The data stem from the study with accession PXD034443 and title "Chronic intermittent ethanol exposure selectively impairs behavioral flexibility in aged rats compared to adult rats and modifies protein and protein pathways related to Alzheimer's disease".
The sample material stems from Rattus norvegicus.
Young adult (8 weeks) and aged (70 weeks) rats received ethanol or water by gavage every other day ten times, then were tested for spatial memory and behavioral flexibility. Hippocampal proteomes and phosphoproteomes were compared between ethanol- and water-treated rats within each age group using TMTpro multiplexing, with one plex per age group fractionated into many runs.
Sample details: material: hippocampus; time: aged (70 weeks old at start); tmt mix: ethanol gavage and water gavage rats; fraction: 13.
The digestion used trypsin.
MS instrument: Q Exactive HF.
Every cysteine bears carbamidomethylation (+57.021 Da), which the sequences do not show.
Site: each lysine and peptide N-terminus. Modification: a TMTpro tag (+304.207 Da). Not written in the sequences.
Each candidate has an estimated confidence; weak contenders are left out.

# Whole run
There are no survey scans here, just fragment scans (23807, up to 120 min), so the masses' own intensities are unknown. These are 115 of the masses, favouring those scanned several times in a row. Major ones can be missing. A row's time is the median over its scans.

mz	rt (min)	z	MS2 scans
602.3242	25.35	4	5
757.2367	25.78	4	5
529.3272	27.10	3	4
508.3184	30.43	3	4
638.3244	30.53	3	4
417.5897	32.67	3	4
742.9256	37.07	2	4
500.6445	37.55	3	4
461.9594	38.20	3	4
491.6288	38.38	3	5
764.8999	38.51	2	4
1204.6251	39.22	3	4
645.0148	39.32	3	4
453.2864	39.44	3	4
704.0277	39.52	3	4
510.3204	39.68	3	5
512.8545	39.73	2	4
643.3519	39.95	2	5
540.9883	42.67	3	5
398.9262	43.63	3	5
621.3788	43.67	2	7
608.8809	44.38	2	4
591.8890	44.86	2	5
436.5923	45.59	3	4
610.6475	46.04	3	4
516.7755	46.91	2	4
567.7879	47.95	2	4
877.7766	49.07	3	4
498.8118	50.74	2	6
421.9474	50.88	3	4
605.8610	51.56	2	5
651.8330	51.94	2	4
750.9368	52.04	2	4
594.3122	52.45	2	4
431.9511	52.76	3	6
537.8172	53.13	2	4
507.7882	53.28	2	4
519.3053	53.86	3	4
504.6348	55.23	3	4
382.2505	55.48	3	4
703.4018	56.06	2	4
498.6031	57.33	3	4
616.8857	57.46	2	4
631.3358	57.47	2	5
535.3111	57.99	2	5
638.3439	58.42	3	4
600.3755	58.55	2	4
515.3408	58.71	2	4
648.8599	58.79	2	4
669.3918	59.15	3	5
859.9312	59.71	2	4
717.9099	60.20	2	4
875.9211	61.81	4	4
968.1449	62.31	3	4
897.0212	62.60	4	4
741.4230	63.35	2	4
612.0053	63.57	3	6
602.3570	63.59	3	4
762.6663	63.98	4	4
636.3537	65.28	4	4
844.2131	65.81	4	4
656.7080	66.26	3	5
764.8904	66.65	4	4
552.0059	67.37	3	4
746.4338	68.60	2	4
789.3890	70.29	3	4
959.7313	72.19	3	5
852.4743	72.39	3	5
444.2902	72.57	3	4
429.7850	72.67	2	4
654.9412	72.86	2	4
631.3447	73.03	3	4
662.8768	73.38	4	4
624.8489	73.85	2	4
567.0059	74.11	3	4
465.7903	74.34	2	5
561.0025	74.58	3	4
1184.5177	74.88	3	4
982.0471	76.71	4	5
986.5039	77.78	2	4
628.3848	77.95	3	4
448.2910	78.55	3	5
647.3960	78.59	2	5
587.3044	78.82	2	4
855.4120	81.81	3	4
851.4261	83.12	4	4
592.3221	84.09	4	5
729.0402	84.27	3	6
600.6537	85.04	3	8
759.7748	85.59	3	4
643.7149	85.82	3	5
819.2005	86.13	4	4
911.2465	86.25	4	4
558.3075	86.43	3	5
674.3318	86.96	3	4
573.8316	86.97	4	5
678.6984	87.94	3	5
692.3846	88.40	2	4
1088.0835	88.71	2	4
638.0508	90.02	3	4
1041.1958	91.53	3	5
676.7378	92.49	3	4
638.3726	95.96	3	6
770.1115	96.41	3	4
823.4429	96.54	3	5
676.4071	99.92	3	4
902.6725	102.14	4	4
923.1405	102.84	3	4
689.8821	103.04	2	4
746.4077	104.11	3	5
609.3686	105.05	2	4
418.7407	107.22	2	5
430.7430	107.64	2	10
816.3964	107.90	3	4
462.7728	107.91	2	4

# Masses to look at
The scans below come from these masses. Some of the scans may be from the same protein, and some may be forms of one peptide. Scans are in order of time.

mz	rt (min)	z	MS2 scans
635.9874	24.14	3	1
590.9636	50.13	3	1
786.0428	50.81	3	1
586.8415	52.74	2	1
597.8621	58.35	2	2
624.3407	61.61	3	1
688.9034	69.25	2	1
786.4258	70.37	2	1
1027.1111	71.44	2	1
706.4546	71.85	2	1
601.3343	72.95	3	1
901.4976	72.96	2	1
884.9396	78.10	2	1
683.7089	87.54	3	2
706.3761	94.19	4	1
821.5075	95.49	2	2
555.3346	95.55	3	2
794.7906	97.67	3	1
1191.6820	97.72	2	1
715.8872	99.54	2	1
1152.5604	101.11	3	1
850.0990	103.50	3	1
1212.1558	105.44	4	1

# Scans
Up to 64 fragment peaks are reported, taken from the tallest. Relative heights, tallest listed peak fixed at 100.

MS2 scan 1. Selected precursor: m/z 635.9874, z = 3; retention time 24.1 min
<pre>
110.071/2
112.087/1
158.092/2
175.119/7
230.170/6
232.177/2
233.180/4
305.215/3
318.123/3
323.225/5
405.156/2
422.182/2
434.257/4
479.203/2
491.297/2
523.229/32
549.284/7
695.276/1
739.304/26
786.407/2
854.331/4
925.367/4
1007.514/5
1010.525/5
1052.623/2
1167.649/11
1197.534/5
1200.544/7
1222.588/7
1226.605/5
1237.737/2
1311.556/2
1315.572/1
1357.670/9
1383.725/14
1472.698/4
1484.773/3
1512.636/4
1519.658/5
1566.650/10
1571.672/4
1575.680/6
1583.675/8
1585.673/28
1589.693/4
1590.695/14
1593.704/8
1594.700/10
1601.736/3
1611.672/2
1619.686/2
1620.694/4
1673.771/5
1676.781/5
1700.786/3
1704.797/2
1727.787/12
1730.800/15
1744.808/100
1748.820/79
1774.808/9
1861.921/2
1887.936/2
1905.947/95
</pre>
Assignments:
y1	175.119
y3	422.182
y4	523.229
y6	739.304
y7	854.331
y8	925.367
y9	1357.670
y10	1472.698
b1	434.257
b2	549.284
b3²⁺	491.297
b4	1052.623
b5	1167.649
b7	1383.725
b8	1484.773
b9²⁺	786.407
y1-NH3	158.092
y2-NH3	318.123
y3-NH3	405.156
precursor	1905.947
immonium R-NH3	112.087
whole tag	305.215
Potential peptides:
1. EDKADTDTSCR, probability 0.99
Protein: IQ motif and SEC7 domain-containing protein 1 (Iqsec1, A0A0G2JUG7)

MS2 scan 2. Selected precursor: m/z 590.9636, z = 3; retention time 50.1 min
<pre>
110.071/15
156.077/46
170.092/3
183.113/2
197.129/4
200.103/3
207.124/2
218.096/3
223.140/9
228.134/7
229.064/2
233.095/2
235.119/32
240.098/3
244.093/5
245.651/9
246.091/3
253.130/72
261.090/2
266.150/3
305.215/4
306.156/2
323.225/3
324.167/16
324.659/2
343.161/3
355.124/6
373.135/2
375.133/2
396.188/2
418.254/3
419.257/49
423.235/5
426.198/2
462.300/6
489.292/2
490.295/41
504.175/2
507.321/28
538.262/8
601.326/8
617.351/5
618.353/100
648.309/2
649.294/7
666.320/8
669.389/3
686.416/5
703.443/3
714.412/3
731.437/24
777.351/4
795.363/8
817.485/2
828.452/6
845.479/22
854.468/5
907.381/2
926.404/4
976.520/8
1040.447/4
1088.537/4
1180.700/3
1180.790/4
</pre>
Assignments:
y1	156.077
y2	253.130
y3	324.167
y4	423.235
y5	538.262
y6	666.320
y7	795.363
y8	926.404
y9	1040.447
b1	419.257
b2	490.295
b3	618.353
b4	731.437
b5	845.479
b6	976.520
y2-H2O	235.119
y3-H2O	306.156
y6-H2O	648.309
y6-NH3	649.294
y6-H2O²⁺	324.659
y7-H2O	777.351
b3-NH3	601.326
b4-NH3	714.412
b5-NH3	828.452
b7-NH3	1088.537
a2	462.300
a4	703.443
a5	817.485
int AQ	200.103
int NM-CO	218.096
int LN	228.134
int ME-CO	233.095
int QD	244.093
int NM	246.091
int ME	261.090
int QDV	343.161
int EQD-H2O	355.124
int EQD	373.135
int NME	375.133
int MEQD	504.175
immonium H	110.071
whole tag	305.215
Potential peptides:
1. NAQLNMEQDVAPH, probability 0.99
Protein: Nicotinamide phosphoribosyltransferase (Nampt, Q80Z29)

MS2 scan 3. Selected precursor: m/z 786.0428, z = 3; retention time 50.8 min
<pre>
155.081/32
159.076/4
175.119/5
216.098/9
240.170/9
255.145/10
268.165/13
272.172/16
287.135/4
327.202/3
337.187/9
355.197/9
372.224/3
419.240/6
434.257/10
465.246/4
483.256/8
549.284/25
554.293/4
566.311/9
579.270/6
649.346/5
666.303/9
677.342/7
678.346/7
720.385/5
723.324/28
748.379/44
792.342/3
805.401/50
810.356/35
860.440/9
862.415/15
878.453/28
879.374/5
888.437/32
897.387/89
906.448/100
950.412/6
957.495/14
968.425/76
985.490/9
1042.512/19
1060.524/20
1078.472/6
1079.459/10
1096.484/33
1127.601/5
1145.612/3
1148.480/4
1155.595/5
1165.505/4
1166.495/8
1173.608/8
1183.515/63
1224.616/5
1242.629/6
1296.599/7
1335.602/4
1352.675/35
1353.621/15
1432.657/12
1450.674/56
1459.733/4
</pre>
Assignments:
y1	175.119
y2	272.172
y3	419.240
y4	579.270
y5	666.303
y6	723.324
y7	810.356
y8	897.387
y9	968.425
y10	1096.484
y11	1183.515
y12	1296.599
y13	1353.621
y14	1450.674
b1	434.257
b2	549.284
b3	677.342
b4	748.379
b5	805.401
b6	906.448
b8	1060.524
b9	1173.608
b12	1459.733
y2-NH3	255.145
y7-H2O	792.342
y8-H2O	879.374
y9-H2O	950.412
y10-H2O	1078.472
y10-NH3	1079.459
y11-H2O	1165.505
y11-NH3	1166.495
y13-H2O	1335.602
y14-H2O	1432.657
b6-H2O	888.437
b7-H2O	985.490
b8-H2O	1042.512
b9-H2O	1155.595
b10-H2O	1242.629
a3	649.346
a4	720.385
a6	878.453
a9	1145.612
int PG	155.081
int GT	159.076
int SQ	216.098
int PGL	268.165
int SQA	287.135
int PGLS	355.197
int PGLSQ	483.256
int PGLSQA	554.293
Potential peptides:
1. EDQAGTPGLSQASSGSCFPR, probability 0.99
Protein: Splicing factor, arginine/serine-rich 14 (Predicted) (Sugp2, A6KA71)

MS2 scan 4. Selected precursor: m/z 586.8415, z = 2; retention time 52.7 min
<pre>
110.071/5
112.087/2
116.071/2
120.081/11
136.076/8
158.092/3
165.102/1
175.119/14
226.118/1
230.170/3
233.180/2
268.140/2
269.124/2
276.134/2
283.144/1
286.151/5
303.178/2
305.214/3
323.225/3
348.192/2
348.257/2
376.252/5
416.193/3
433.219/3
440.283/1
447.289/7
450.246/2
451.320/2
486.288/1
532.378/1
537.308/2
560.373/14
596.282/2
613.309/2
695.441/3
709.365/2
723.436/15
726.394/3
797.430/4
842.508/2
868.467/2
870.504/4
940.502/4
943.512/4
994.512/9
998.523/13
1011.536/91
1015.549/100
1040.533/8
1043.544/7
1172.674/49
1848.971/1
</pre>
Assignments:
y1	175.119
y2	303.178
y3	450.246
y4	613.309
y5	726.394
y6	797.430
b1	376.252
b2	447.289
b3	560.373
b4	723.436
b5	870.504
y1-NH3	158.092
y2-NH3	286.151
y3-NH3	433.219
y4-NH3	596.282
y5-NH3	709.365
a1	348.257
a3	532.378
a4	695.441
a5	842.508
precursor	1172.674
int ALY	348.192
immonium R-NH3	112.087
immonium F	120.081
immonium Y	136.076
whole tag	305.214
Potential peptides:
1. AALYFQR, probability 0.99
Protein: Cell division cycle 23 (Cdc23, A0A8I6AB31)

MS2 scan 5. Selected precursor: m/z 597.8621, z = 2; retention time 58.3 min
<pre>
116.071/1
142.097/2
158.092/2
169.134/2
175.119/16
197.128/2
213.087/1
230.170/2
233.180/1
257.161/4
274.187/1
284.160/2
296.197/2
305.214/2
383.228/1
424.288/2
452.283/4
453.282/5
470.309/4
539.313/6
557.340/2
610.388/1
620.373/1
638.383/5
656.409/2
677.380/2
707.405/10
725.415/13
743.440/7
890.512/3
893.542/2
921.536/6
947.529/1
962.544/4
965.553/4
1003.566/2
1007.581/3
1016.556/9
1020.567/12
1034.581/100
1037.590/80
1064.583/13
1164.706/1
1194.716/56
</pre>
Assignments:
y1	175.119
y2	274.187
y4	470.309
y5	557.340
y6	656.409
y7	743.440
b1	452.283
b2	539.313
b3	638.383
b4	725.415
b6	921.536
y1-NH3	158.092
y2-NH3	257.161
y4-NH3	453.282
b3-H2O	620.373
b4-H2O	707.405
a1	424.288
a3	610.388
a6	893.542
precursor	1194.716
int VSP	284.160
int PVV	296.197
int VSPV	383.228
whole tag	305.214
Potential peptides:
1. FSVSPVVR, probability 0.99
Protein: Elongation factor 2 (Eef2, P05197)

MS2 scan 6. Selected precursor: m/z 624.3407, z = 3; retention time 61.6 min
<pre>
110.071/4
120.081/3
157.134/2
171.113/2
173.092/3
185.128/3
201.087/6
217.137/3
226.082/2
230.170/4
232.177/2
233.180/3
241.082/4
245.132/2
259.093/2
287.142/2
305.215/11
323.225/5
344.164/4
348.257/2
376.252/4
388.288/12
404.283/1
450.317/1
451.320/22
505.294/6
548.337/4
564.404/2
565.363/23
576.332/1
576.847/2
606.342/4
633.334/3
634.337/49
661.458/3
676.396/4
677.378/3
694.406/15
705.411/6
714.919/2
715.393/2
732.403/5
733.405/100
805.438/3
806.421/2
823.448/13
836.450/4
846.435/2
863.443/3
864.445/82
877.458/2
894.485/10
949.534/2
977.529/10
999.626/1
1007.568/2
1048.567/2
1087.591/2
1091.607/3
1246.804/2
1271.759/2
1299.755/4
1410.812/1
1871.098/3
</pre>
Assignments:
y1	451.320
y2	565.363
y3	694.406
y4	823.448
y5	894.485
y6	1007.568
b1	376.252
b2	505.294
b3	634.337
b4	733.405
b5	864.445
b6	977.529
b7	1048.567
y2-NH3	548.337
y3-H2O	676.396
y3-NH3	677.378
y4-H2O	805.438
y4-NH3	806.421
y5-NH3	877.458
b4-H2O	715.393
b5-H2O	846.435
a1	348.257
a3	606.342
a4	705.411
a5	836.450
a6	949.534
int LA-CO	157.134
int AE-CO	173.092
int LA	185.128
int AE	201.087
int ML-CO	217.137
int EE-H2O	241.082
int ML	245.132
int EE	259.093
whole tag	305.215
Potential peptides:
1. AEEVMLAEENK, probability 0.99
Protein: Voltage-dependent R-type calcium channel subunit alpha-1E (Cacna1e, Q07652)

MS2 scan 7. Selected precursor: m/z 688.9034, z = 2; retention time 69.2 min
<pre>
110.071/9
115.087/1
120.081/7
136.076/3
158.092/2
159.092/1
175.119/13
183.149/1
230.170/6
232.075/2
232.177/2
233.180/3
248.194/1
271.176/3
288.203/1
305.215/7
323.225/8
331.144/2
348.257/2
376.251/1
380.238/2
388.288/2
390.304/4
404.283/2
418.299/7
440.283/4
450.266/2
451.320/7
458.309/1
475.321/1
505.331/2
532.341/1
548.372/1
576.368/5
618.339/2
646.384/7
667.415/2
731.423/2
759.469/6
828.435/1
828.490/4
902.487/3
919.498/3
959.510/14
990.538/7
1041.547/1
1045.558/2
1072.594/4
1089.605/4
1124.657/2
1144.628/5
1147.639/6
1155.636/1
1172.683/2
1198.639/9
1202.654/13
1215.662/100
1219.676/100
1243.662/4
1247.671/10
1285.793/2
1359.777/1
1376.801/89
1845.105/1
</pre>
Assignments:
y1	175.119
y2	288.203
y4	458.309
y5	618.339
y6	731.423
y8	902.487
y9	959.510
b1	418.299
b2	475.321
b3	532.341
b4	646.384
b5	759.469
b6	919.498
b7	990.538
b8	1089.605
y1-NH3	158.092
y2-NH3	271.176
y7-NH3	828.435
a1	390.304
precursor	1376.801
whole tag	305.215
Potential peptides:
1. LGGNICAVLR, probability 0.99
Protein: Phosphomevalonate kinase (Pmvk, F7FJH6)

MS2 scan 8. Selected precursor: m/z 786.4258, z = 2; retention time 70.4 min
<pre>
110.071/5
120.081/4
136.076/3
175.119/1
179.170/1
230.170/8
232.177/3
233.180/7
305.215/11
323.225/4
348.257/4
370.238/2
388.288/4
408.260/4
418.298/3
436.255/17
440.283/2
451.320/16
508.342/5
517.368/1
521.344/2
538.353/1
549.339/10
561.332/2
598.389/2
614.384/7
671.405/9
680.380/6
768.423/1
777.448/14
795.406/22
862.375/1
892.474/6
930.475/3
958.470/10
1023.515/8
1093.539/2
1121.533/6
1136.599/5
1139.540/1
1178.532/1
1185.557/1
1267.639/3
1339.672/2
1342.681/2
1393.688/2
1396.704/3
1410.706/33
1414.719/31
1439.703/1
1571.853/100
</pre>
Assignments:
y1	451.320
y2	614.384
y3	777.448
y4	892.474
y5	1023.515
y6	1136.599
b1	436.255
b2	549.339
b3	680.380
b4	795.406
b5	958.470
b6	1121.533
a1	408.260
a2	521.344
a5	930.475
a6	1093.539
precursor	1571.853
immonium Y	136.076
whole tag	305.215
Potential peptides:
1. MIMDYYK, probability 0.99
Protein: Voltage-dependent R-type calcium channel subunit alpha-1E (Cacna1e, Q07652)

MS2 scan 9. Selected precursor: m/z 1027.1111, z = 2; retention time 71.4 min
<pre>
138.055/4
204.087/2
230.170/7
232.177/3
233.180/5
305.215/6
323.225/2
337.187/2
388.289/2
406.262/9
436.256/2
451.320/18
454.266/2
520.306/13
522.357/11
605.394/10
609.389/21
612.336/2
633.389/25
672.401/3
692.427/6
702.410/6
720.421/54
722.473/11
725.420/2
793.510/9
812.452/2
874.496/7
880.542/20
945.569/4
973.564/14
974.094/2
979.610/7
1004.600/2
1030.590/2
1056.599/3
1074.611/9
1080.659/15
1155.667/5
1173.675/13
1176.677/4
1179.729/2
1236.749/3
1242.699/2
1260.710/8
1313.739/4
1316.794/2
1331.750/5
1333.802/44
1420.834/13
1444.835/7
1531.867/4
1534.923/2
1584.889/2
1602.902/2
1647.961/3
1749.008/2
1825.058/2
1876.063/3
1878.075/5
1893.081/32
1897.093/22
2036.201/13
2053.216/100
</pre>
Assignments:
y1	451.320
y2	522.357
y3	609.389
y4	722.473
y5	793.510
y6	880.542
y7	979.610
y8	1080.659
y9	1179.729
y10	1236.749
y11	1333.802
y12	1420.834
y14	1647.961
b1	406.262
b2	520.306
b3	633.389
b4	720.421
b6	874.496
b7	973.564
b8	1074.611
b9	1173.675
b10	1260.710
b11	1331.750
b12	1444.835
b13	1531.867
b14	1602.902
b4-H2O	702.410
b8-H2O	1056.599
b9-H2O	1155.667
b10-H2O	1242.699
b11-H2O	1313.739
b14-H2O	1584.889
a3	605.394
a4	692.427
a7	945.569
precursor	2053.216
int PGVTV	454.266
whole tag	305.215
Potential peptides:
1. TNLSPGVTVSALSAK, probability 0.99
Protein: Mitochondrial antiviral-signaling protein (Mavs, Q66HG9)

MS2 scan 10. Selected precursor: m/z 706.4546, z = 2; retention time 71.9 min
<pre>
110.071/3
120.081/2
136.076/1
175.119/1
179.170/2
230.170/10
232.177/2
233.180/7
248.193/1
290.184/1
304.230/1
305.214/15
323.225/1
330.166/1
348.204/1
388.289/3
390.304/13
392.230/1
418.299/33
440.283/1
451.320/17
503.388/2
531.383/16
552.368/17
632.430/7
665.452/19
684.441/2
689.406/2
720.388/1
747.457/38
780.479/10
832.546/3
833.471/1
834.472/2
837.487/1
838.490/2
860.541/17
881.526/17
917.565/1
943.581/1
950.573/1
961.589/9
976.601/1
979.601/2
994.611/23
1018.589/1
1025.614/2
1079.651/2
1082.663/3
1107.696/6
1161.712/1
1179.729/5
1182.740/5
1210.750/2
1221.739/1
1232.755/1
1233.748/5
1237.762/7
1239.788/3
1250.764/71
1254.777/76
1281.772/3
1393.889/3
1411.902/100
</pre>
Assignments:
y1	451.320
y2	552.368
y3	665.452
y4	780.479
y5	881.526
y6	994.611
b1	418.299
b2	531.383
b3	632.430
b4	747.457
b5	860.541
b6	961.589
y6-H2O	976.601
b6-H2O	943.581
a1	390.304
a2	503.388
a5	832.546
precursor	1411.902
int LTD	330.166
whole tag	305.214
Potential peptides:
1. ILTDITK, probability 0.99
Protein: Elongation factor 2 (Eef2, P05197)

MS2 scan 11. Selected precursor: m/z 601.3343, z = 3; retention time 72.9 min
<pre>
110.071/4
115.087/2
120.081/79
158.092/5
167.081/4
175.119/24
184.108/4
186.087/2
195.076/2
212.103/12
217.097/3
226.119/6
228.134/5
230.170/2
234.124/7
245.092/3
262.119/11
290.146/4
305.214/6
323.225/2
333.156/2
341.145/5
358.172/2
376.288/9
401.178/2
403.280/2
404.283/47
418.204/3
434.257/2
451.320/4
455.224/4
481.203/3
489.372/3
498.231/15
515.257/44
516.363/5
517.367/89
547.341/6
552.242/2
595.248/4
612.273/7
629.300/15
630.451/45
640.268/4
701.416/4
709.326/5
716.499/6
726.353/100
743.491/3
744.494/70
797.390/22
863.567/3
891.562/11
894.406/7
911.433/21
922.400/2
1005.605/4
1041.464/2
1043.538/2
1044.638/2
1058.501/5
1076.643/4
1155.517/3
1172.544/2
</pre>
Assignments:
y1	175.119
y2	290.146
y3	418.204
y4	515.257
y5	629.300
y6	726.353
y7	797.390
y8	911.433
y9	1058.501
y10	1172.544
b1	404.283
b2	517.367
b3	630.451
b4	744.494
b5	891.562
b6	1005.605
b7	1076.643
y1-NH3	158.092
y3-NH3	401.178
y4-NH3	498.231
y5-NH3	612.273
y6-NH3	709.326
y8-NH3	894.406
y10-NH3	1155.517
a1	376.288
a2	489.372
a4	716.499
a5	863.567
int PN-CO	184.108
int NA	186.087
int PN	212.103
int PQ	226.119
int IN	228.134
int NF-CO	234.124
int NF	262.119
int FNA	333.156
int PQD	341.145
int PNPQD	552.242
immonium F	120.081
whole tag	305.214
Potential peptides:
1. VLINFNAPNPQDR, probability 0.99
Protein: IQ motif and SEC7 domain-containing protein 1 (Iqsec1, A0A0G2JUG7)

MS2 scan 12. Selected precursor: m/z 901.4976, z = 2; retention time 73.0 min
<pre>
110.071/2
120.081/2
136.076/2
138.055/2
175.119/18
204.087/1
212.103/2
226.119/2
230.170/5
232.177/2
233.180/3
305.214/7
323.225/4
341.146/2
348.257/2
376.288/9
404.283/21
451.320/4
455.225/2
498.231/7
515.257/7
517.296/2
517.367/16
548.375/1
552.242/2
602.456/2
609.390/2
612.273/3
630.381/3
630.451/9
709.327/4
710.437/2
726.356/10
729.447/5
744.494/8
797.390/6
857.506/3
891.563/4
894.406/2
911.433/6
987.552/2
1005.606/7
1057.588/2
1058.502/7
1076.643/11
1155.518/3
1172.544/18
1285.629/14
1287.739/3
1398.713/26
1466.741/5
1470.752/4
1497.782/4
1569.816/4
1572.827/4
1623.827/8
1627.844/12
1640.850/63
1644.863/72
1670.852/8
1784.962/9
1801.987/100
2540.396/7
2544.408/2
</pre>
Same neutral mass as scan 11, at another charge and at about the same time. The peaks in common include that scan's b7, y1, y4, y6, y7, y8, y9 and y10.
Assignments:
y1	175.119
y4	515.257
y6	726.356
y7	797.390
y8	911.433
y9	1058.502
y10	1172.544
y11	1285.629
y12	1398.713
b1	404.283
b2	517.367
b3	630.451
b4	744.494
b5	891.563
b6	1005.606
b7	1076.643
b9	1287.739
y4-NH3	498.231
y5-NH3	612.273
y6-NH3	709.327
y8-NH3	894.406
y10-NH3	1155.518
a1	376.288
a3	602.456
precursor	1801.987
int PQD	341.146
int PNPQD	552.242
immonium F	120.081
whole tag	305.214
Potential peptides:
1. VLINFNAPNPQDR, probability 0.99
Protein: IQ motif and SEC7 domain-containing protein 1 (Iqsec1, A0A0G2JUG7)

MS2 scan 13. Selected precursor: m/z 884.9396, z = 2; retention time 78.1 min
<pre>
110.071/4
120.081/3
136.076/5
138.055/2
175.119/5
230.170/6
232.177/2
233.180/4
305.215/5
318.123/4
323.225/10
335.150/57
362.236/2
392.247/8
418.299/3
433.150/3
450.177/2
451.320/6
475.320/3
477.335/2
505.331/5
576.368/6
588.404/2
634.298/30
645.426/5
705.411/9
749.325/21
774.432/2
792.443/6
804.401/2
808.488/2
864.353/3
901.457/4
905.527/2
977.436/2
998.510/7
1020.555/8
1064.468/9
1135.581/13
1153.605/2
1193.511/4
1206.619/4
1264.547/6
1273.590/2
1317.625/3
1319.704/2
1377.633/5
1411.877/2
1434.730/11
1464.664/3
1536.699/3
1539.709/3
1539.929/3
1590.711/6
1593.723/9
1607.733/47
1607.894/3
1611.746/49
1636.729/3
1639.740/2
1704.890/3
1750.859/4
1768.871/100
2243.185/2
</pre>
Assignments:
y1	175.119
y2	335.150
y3	450.177
y5	634.298
y6	749.325
y7	864.353
y8	977.436
y9	1064.468
y10	1193.511
y11	1264.547
y12	1377.633
b1	392.247
b2	505.331
b3	576.368
b4	705.411
b5	792.443
b6	905.527
b7	1020.555
b8	1135.581
b9	1206.619
b10	1319.704
b11	1434.730
y2-NH3	318.123
y3-NH3	433.150
b5-H2O	774.432
a2	477.335
precursor	1768.871
whole tag	305.215
Potential peptides:
1. SLAESIDDALN[Deamidated]CR, probability 0.99
Protein: IQ motif and SEC7 domain-containing protein 1 (Iqsec1, A0A0G2JUG7)

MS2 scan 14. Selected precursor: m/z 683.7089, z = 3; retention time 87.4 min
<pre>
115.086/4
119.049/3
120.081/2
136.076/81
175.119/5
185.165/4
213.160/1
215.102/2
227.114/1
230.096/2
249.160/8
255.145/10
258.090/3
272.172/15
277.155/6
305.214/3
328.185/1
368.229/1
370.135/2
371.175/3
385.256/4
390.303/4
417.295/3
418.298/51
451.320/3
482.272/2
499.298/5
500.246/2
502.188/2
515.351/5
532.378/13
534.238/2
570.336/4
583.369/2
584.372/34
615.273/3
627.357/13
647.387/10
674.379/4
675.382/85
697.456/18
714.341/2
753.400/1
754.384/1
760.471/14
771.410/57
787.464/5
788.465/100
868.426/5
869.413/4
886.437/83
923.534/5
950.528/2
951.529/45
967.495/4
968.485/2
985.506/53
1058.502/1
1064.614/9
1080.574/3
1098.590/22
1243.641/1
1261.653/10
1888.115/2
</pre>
Assignments:
y1	175.119
y2	272.172
y3	385.256
y4	499.298
y5	570.336
y6	627.357
y8	771.410
y9	886.437
y10	985.506
y11	1098.590
y12	1261.653
b1	418.298
b2	515.351
b3	675.382
b4	788.465
b5	951.529
b6	1064.614
y2-NH3	255.145
y3-NH3	368.229
y4-NH3	482.272
y5-NH3²⁺	277.155
y8-H2O	753.400
y8-NH3	754.384
y9-H2O	868.426
y9-NH3	869.413
y10-H2O	967.495
y10-NH3	968.485
y11-H2O	1080.574
y12-H2O	1243.641
a1	390.303
a3	647.387
a4	760.471
a5	923.534
int LV-CO	185.165
int LV	213.160
int VD	215.102
int PC-CO	230.096
int PC	258.090
int LVD	328.185
int PCI	371.175
int PCIY	534.238
immonium Y	136.076
whole tag	305.214
Potential peptides:
1. LPCIYLVDSGGANLPR, probability 0.99
Protein: Methylcrotonoyl-CoA carboxylase beta chain, mitochondrial (Mccc2, Q5XIT9)

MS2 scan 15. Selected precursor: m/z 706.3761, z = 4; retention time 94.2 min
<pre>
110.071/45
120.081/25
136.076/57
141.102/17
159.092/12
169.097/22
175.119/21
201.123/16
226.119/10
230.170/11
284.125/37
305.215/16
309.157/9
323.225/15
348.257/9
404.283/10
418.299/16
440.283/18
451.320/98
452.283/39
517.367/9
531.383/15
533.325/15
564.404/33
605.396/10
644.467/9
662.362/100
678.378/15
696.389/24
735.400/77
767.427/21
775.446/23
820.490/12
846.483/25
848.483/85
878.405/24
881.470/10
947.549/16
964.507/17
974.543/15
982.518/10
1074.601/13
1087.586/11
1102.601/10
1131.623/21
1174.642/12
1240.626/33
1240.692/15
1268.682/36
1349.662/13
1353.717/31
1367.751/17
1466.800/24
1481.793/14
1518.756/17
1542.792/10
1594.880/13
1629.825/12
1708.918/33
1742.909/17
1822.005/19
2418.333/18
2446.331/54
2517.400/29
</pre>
Assignments:
y1	175.119
y6	662.362
y7	775.446
y8	846.483
y9	974.543
y10	1102.601
y12	1349.662
b1	452.283
b3	678.378
b4	735.400
b5	848.483
b6	947.549
b9-H2O	1174.642
a5	820.490
int PEG	284.125
immonium F	120.081
whole tag	305.215
Potential peptides:
1. FPEGLVTGSLPASCQQALPFGSVR, probability 0.99
Protein: Centrosomal protein of 41 kDa (Cep41, Q4KM37)

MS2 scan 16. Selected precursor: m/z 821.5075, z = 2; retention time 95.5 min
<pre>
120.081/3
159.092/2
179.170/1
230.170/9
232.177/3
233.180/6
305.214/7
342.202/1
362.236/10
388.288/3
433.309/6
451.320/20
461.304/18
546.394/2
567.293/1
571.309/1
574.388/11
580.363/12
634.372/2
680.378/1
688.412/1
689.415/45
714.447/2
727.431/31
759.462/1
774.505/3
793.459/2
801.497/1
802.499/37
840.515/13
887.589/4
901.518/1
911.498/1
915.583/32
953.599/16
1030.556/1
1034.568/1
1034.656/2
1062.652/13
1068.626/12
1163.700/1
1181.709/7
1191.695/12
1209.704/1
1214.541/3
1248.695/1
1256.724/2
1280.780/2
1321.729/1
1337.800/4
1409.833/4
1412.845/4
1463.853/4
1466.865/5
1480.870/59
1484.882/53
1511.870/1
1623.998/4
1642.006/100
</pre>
Assignments:
y1	451.320
y2	580.363
y3	727.431
y4	840.515
y5	953.599
y6	1068.626
y7	1181.709
y8	1280.780
b1	362.236
b2	461.304
b3	574.388
b4	689.415
b5	802.499
b6	915.583
b7	1062.652
b8	1191.695
y7-H2O	1163.700
a2	433.309
a3	546.394
a5	774.505
a6	887.589
a7	1034.656
precursor	1642.006
int IDL	342.202
immonium F	120.081
whole tag	305.214
Potential peptides:
1. GVIDLIFEK, probability 0.99
Protein: Eukaryotic translation initiation factor 4 gamma 1 (Eif4g1, D3ZU13)

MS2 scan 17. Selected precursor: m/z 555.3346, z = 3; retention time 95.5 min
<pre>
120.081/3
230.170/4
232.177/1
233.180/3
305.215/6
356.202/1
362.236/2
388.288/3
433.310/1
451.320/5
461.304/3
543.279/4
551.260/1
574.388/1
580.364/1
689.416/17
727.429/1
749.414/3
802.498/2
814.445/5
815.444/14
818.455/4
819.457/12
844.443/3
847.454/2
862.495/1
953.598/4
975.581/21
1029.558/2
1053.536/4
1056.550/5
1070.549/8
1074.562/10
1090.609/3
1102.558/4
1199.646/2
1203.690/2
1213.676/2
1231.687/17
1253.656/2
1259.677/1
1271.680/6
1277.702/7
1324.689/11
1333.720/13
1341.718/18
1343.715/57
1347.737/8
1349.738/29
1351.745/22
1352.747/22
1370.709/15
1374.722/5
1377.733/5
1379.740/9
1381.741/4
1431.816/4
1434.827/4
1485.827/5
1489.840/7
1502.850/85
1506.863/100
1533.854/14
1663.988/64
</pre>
Assignments:
y1	451.320
y3	749.414
y4	862.495
y5	975.581
y6	1090.609
y7	1203.690
b1	362.236
b2	461.304
b3	574.388
b4	689.416
b5	802.498
b8	1213.676
a2	433.310
precursor	1663.988
immonium F	120.081
whole tag	305.215
Potential peptides:
1. GVIDLIFEK + a sodium ion in place of a proton (+21.982 Da) (site open), probability 0.40
Protein: Eukaryotic translation initiation factor 4 gamma 1 (Eif4g1, D3ZU13), if the peptide is right

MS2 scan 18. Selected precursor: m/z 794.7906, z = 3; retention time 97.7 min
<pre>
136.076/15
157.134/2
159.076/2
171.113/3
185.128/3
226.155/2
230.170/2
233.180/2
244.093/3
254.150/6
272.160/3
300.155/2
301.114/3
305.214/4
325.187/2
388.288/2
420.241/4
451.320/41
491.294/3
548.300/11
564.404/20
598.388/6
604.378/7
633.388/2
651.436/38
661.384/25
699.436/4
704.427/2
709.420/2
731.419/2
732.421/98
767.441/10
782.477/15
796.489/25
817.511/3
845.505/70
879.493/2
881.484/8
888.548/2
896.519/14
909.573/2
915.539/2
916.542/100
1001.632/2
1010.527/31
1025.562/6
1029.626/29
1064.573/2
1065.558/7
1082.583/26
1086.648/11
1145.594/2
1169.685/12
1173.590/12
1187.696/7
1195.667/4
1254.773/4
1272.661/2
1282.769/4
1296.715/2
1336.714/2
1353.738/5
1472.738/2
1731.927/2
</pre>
Assignments:
y1	451.320
y2	564.404
y3	651.436
y4	782.477
y5	896.519
y6	1025.562
y7	1082.583
y8	1195.667
y9	1296.715
y10	1353.738
b1	420.241
b2	548.300
b3	661.384
b4	732.421
b5	845.505
b6	916.542
b7	1029.626
b8	1086.648
b9	1187.696
b14	1731.927
y5-NH3	879.493
y7-H2O	1064.573
y7-NH3	1065.558
y10-NH3	1336.714
b9-H2O	1169.685
b10-H2O	1282.769
a3	633.388
a4	704.427
a5	817.511
a6	888.548
a7	1001.632
int LA-CO	157.134
int GT	159.076
int IG	171.113
int LA	185.128
int EN	244.093
int IGT-H2O	254.150
int IGT	272.160
int LGE	300.155
int GEN	301.114
whole tag	305.214
Potential peptides:
1. DQLALAIGTLGENMSLK, probability 0.99
Protein: Elongation factor Ts, mitochondrial (Tsfm, Q9QYU2)

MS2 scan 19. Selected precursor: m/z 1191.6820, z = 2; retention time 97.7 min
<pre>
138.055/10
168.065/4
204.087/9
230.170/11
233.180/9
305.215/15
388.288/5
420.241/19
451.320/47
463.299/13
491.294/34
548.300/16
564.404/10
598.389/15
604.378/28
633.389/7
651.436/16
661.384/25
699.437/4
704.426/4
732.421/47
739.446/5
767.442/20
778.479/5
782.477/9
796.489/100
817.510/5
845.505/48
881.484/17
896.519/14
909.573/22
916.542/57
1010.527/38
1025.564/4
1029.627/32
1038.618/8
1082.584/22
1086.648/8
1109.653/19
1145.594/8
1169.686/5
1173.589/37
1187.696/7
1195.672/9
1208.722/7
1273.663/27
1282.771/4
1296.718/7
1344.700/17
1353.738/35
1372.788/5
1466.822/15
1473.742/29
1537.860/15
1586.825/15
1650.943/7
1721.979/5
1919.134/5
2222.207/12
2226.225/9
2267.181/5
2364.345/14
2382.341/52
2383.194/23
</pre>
The same neutral mass as scan 18, in a different charge state and at about the same time. Recurring here: that scan's y3, y4, y5, y6, y7, y8, y9 and y10.
Assignments:
y1	451.320
y2	564.404
y3	651.436
y4	782.477
y5	896.519
y6	1025.564
y7	1082.584
y8	1195.672
y9	1296.718
y10	1353.738
y11	1466.822
y12	1537.860
y13	1650.943
y14	1721.979
b1	420.241
b2	548.300
b3	661.384
b4	732.421
b5	845.505
b6	916.542
b7	1029.627
b8	1086.648
b9	1187.696
b9-H2O	1169.686
b10-H2O	1282.771
a3	633.389
a4	704.426
a5	817.510
whole tag	305.215
Potential peptides:
1. DQLALAIGTLGENMSLK, probability 0.99
Protein: Elongation factor Ts, mitochondrial (Tsfm, Q9QYU2)

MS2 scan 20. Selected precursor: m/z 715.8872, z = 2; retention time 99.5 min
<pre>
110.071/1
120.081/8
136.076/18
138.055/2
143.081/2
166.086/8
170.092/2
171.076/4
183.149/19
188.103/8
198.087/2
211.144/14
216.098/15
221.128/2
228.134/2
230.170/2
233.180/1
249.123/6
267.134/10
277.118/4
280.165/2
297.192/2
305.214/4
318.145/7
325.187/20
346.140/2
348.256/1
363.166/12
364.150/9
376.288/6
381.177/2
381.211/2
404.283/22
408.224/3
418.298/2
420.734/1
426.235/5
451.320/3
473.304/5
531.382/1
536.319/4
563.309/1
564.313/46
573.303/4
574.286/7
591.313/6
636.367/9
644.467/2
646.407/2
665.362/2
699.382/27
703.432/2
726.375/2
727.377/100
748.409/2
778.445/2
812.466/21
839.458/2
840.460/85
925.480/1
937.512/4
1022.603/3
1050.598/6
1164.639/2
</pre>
Assignments:
y1	166.086
y2	267.134
y3	381.177
y5	591.313
b1	404.283
b2	564.313
b3	727.377
b4	840.460
b5	937.512
b6	1050.598
b7	1164.639
y2-H2O	249.123
y3-H2O	363.166
y3-NH3	364.150
y5-H2O	573.303
y5-NH3	574.286
a1	376.288
a2	536.319
a3	699.382
a4	812.466
a6	1022.603
int LP-CO	183.149
int NT-CO	188.103
int NT-H2O	198.087
int LP	211.144
int NT	216.098
int LN	228.134
int PLN	325.187
int PLNT	426.235
immonium F	120.081
immonium Y	136.076
whole tag	305.214
Potential peptides:
1. VCYLPLNTF, probability 0.99
Protein: FERM, ARHGEF and pleckstrin domain-containing protein 1 (Farp1, F1LYQ8)

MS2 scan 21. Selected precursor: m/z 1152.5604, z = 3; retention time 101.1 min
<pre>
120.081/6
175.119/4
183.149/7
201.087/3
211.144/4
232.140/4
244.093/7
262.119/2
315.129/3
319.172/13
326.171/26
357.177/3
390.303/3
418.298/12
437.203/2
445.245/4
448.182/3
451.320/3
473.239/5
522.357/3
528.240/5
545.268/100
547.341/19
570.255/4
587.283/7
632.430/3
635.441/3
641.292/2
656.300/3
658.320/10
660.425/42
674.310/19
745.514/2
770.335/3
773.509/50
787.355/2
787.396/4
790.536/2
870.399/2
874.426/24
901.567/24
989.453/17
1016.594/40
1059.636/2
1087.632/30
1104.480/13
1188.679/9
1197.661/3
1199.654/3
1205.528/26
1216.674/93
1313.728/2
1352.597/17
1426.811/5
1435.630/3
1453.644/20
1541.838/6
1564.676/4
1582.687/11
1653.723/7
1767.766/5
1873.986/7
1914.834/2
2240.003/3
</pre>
Assignments:
y1	175.119
y2	232.140
y3	319.172
y5	545.268
y6	674.310
y7	787.396
y8	874.426
y9	989.453
y10	1104.480
y11	1205.528
y12	1352.597
y13	1453.644
y14	1582.687
y15	1653.723
y16	1767.766
y17	1914.834
y20	2240.003
b1	418.298
b2	547.341
b3	660.425
b4	773.509
b5	901.567
b6	1016.594
b7	1087.632
b8	1216.674
b9	1313.728
b10	1426.811
b11	1541.838
b14	1873.986
y5-NH3	528.240
y6-H2O	656.300
y13-H2O	1435.630
y14-H2O	1564.676
b8-NH3	1199.654
a1	390.303
a3	632.430
a4	745.514
a7	1059.636
a8	1188.679
int PL-CO	183.149
int AE	201.087
int PL	211.144
int QD	244.093
int FN	262.119
int QDA	315.129
int PLD	326.171
int LQD	357.177
int DFNA	448.182
int PLDF	473.239
int PLDFN	587.283
int PLDFNA	658.320
immonium F	120.081
Potential peptides:
1. IELLQDAEPLDFNAETFTDDSLEPESGR, probability 0.99
Protein: LMBR1 domain containing 2 (Lmbrd2, D3ZUP8)

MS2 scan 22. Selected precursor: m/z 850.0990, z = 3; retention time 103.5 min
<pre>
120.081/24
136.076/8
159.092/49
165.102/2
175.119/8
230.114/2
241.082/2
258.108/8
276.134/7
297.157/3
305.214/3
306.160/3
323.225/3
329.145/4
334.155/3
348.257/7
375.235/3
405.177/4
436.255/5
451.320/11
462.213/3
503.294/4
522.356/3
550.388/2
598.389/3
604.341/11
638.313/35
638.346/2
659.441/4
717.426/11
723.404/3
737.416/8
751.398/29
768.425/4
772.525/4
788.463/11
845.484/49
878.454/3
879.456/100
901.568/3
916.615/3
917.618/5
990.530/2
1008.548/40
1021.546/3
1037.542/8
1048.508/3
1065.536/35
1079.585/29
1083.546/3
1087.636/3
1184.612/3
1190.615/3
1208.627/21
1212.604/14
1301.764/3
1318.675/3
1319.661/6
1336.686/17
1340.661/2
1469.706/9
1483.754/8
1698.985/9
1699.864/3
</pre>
Assignments:
y1	175.119
y3	375.235
y4	503.294
y5	604.341
y6	717.426
y7	788.463
y8	845.484
y9	1008.548
y10	1079.585
y11	1208.627
y12	1336.686
y13	1483.754
b1	436.255
b3	638.313
b4	751.398
b5	879.456
b6	1065.536
b7	1212.604
b8	1340.661
b9	1469.706
y9-H2O	990.530
y11-H2O	1190.615
y12-H2O	1318.675
y12-NH3	1319.661
b6-NH3	1048.508
a4	723.404
a6	1037.542
a7	1184.612
int TQ	230.114
int QE	258.108
int FQ	276.134
int WF-CO	306.160
int QEA	329.145
int WF	334.155
int FQE	405.177
int QWF	462.213
immonium F	120.081
immonium Y	136.076
immonium W	159.092
whole tag	305.214
Potential peptides:
1. MSDIQWFQEAYGALTQTVR, probability 0.99
Protein: Phosphomevalonate kinase (Pmvk, F7FJH6)

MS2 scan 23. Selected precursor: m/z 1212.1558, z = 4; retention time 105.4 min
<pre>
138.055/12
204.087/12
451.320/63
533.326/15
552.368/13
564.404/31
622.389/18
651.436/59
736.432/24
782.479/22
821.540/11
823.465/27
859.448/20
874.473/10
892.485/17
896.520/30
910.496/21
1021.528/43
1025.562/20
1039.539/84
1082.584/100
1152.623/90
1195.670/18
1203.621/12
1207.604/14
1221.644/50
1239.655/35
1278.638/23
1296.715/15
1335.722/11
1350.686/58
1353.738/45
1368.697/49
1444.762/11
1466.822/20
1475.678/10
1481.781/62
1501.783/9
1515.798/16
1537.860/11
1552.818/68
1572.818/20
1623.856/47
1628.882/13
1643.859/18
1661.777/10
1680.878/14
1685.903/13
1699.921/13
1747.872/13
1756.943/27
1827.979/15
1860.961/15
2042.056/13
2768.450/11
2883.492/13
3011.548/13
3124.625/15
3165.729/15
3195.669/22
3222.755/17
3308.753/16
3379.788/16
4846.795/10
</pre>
Against scan 18, the neutral mass is about 2463.24 Da heavier. Shared peaks include that scan's y3, y4, y5, y6, y7, y8, y9 and y10. Shifted by that mass: scan 18's b1 to 2883.492 (b23 here), b2 to 3011.548 (b24 here), b3 to 3124.625 (b25 here), b4 to 3195.669 (b26 here), b5 to 3308.753 (b27 here).
Assignments:
y1	451.320
y2	564.404
y3	651.436
y4	782.479
y5	896.520
y6	1025.562
y7	1082.584
y8	1195.670
y9	1296.715
y10	1353.738
y11	1466.822
y12	1537.860
y25	3165.729
y26	3222.755
b3	622.389
b4	736.432
b5	823.465
b6	910.496
b7	1039.539
b8	1152.623
b9	1239.655
b10	1368.697
b11	1481.781
b12	1552.818
b13	1623.856
b14	1680.878
b22	2768.450
b23	2883.492
b24	3011.548
b25	3124.625
b26	3195.669
b27	3308.753
b28	3379.788
y10-H2O	1335.722
b6-H2O	892.485
b7-H2O	1021.528
b9-H2O	1221.644
b10-H2O	1350.686
Potential peptides:
1. GFLNSSELSELAAGPDGEGSLKDQLALAIGTLGENMSLK, probability 0.99
Protein: Elongation factor Ts, mitochondrial (Tsfm, Q9QYU2)

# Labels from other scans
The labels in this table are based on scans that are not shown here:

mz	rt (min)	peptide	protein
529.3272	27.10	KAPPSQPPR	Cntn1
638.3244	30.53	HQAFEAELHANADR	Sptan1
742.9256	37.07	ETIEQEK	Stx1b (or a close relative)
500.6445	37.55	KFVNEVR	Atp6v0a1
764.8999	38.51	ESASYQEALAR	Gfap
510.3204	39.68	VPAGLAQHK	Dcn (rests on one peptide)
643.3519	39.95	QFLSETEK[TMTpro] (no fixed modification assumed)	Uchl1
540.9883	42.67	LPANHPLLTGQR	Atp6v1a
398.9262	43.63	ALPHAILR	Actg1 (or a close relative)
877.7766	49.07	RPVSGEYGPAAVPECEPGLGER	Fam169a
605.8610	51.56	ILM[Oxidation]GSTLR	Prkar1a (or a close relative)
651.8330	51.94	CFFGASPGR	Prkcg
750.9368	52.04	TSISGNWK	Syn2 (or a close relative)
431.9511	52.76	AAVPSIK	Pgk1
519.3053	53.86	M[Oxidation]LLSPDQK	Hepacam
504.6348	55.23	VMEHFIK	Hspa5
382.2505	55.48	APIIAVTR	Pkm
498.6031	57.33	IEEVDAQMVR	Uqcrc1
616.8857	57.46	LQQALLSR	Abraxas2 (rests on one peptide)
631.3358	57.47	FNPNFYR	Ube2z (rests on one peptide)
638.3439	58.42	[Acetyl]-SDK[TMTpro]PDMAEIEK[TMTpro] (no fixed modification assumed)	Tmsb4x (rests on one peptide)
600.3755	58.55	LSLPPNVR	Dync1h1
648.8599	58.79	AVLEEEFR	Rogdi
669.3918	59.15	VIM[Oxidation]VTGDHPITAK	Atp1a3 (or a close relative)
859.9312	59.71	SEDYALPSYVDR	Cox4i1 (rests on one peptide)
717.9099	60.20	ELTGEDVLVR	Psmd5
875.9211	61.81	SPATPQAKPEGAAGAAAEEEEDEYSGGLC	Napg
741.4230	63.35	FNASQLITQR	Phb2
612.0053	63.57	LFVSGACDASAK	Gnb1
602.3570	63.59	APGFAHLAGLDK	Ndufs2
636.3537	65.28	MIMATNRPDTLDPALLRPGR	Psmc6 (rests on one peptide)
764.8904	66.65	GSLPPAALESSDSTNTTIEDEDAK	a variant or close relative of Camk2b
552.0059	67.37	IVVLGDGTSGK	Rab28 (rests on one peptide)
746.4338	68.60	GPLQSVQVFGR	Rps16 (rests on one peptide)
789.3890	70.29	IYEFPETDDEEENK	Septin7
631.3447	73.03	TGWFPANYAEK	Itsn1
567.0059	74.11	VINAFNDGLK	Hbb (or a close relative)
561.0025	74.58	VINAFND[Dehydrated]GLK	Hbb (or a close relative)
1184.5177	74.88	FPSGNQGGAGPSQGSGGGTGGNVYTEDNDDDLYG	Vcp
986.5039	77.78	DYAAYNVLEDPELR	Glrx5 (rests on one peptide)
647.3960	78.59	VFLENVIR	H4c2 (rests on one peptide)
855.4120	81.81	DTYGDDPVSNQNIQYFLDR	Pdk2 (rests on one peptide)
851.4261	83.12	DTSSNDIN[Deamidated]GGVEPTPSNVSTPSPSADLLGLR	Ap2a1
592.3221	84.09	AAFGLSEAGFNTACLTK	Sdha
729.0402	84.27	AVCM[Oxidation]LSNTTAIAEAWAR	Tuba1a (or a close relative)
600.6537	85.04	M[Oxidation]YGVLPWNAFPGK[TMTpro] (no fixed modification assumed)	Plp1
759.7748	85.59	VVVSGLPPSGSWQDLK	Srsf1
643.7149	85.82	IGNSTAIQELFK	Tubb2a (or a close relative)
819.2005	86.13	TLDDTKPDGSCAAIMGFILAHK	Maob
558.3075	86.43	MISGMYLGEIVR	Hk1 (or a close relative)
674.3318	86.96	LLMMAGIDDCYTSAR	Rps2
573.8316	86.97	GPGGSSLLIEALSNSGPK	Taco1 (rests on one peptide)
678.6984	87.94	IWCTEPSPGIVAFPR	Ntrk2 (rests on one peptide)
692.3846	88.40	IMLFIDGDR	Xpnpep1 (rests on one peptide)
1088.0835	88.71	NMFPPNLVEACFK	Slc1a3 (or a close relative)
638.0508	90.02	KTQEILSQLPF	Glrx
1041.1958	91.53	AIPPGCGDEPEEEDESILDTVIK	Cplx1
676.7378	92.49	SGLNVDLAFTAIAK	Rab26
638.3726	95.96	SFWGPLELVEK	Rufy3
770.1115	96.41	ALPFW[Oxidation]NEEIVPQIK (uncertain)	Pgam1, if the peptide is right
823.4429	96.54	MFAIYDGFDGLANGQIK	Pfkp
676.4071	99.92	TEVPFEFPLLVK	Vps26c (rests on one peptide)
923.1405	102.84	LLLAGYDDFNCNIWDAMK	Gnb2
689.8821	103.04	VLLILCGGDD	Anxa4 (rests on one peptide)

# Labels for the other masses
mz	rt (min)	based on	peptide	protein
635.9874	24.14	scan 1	EDKADTDTSCR	Iqsec1
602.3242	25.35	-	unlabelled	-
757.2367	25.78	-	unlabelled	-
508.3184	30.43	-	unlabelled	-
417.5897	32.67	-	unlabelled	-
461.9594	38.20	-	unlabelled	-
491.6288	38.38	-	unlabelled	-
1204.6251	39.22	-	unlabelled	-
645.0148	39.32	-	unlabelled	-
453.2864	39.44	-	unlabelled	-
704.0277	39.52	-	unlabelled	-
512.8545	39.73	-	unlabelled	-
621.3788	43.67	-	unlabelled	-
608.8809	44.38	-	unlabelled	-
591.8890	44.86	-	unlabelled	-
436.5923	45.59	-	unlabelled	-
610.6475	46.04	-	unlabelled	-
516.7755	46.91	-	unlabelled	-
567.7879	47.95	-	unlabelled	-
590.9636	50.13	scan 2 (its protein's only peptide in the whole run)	NAQLNMEQDVAPH	Nampt (rests on one peptide)
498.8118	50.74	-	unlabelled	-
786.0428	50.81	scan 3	EDQAGTPGLSQASSGSCFPR	Sugp2
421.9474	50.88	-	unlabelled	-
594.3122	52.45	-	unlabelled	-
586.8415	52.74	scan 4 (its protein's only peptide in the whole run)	AALYFQR	Cdc23 (rests on one peptide)
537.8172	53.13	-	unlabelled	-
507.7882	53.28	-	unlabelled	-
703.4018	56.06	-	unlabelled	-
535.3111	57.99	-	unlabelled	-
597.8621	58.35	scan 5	FSVSPVVR	Eef2
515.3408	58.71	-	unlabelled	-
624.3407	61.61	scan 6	AEEVMLAEENK	Cacna1e
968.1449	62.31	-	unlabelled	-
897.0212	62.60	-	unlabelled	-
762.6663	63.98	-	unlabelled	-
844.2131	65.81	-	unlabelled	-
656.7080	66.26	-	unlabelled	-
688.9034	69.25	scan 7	LGGNICAVLR	Pmvk
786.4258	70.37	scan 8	MIMDYYK	Cacna1e
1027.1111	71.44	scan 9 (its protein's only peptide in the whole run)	TNLSPGVTVSALSAK	Mavs (rests on one peptide)
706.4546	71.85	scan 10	ILTDITK	Eef2
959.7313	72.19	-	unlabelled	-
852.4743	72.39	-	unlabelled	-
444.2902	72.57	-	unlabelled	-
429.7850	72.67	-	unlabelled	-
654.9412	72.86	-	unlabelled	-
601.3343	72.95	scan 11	VLINFNAPNPQDR	Iqsec1
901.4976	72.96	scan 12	VLINFNAPNPQDR	Iqsec1
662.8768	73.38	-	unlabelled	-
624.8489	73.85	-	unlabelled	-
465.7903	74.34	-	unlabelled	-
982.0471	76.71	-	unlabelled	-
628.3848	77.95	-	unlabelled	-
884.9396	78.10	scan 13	SLAESIDDALN[Deamidated]CR	Iqsec1
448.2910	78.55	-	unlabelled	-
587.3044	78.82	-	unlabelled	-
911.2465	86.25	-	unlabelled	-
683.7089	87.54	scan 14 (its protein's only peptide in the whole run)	LPCIYLVDSGGANLPR	Mccc2 (rests on one peptide)
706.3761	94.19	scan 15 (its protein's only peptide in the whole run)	FPEGLVTGSLPASCQQALPFGSVR	Cep41 (rests on one peptide)
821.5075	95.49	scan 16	GVIDLIFEK	Eif4g1
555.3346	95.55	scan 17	GVIDLIFEK + a sodium ion in place of a proton (+21.982 Da) (site open) (only a guess)	Eif4g1, if the peptide is right
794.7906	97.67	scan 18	DQLALAIGTLGENMSLK	Tsfm
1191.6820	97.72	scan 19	DQLALAIGTLGENMSLK	Tsfm
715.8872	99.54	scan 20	VCYLPLNTF	Farp1
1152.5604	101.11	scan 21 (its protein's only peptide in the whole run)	IELLQDAEPLDFNAETFTDDSLEPESGR	Lmbrd2 (rests on one peptide)
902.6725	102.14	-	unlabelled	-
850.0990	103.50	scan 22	MSDIQWFQEAYGALTQTVR	Pmvk
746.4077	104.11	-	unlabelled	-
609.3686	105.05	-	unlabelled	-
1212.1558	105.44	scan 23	GFLNSSELSELAAGPDGEGSLKDQLALAIGTLGENMSLK	Tsfm
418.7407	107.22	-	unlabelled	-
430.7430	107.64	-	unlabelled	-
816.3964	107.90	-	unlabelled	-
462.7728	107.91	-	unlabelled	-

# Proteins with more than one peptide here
- Scans 1, 11, 12 and 13: 3 peptides of IQ motif and SEC7 domain-containing protein 1 (Iqsec1, A0A0G2JUG7). These scans cover residues 248-260, 349-359 and 837-849 of its 962 residues.
- Scans 5 and 10: 2 peptides of Elongation factor 2 (Eef2, P05197). These scans cover residues 499-506 and 661-667 of its 858 residues.
- Scans 6 and 8: 2 peptides of Voltage-dependent R-type calcium channel subunit alpha-1E (Cacna1e, Q07652). These scans cover residues 341-351 and 1825-1831 of its 2222 residues.
- Scans 7 and 22: 2 peptides of Phosphomevalonate kinase (Pmvk, F7FJH6). These scans cover residues 33-42 and 112-130 of its 194 residues.
- Scans 18, 19 and 23: 2 peptides of Elongation factor Ts, mitochondrial (Tsfm, Q9QYU2). These scans cover residues 161-199 of its 324 residues.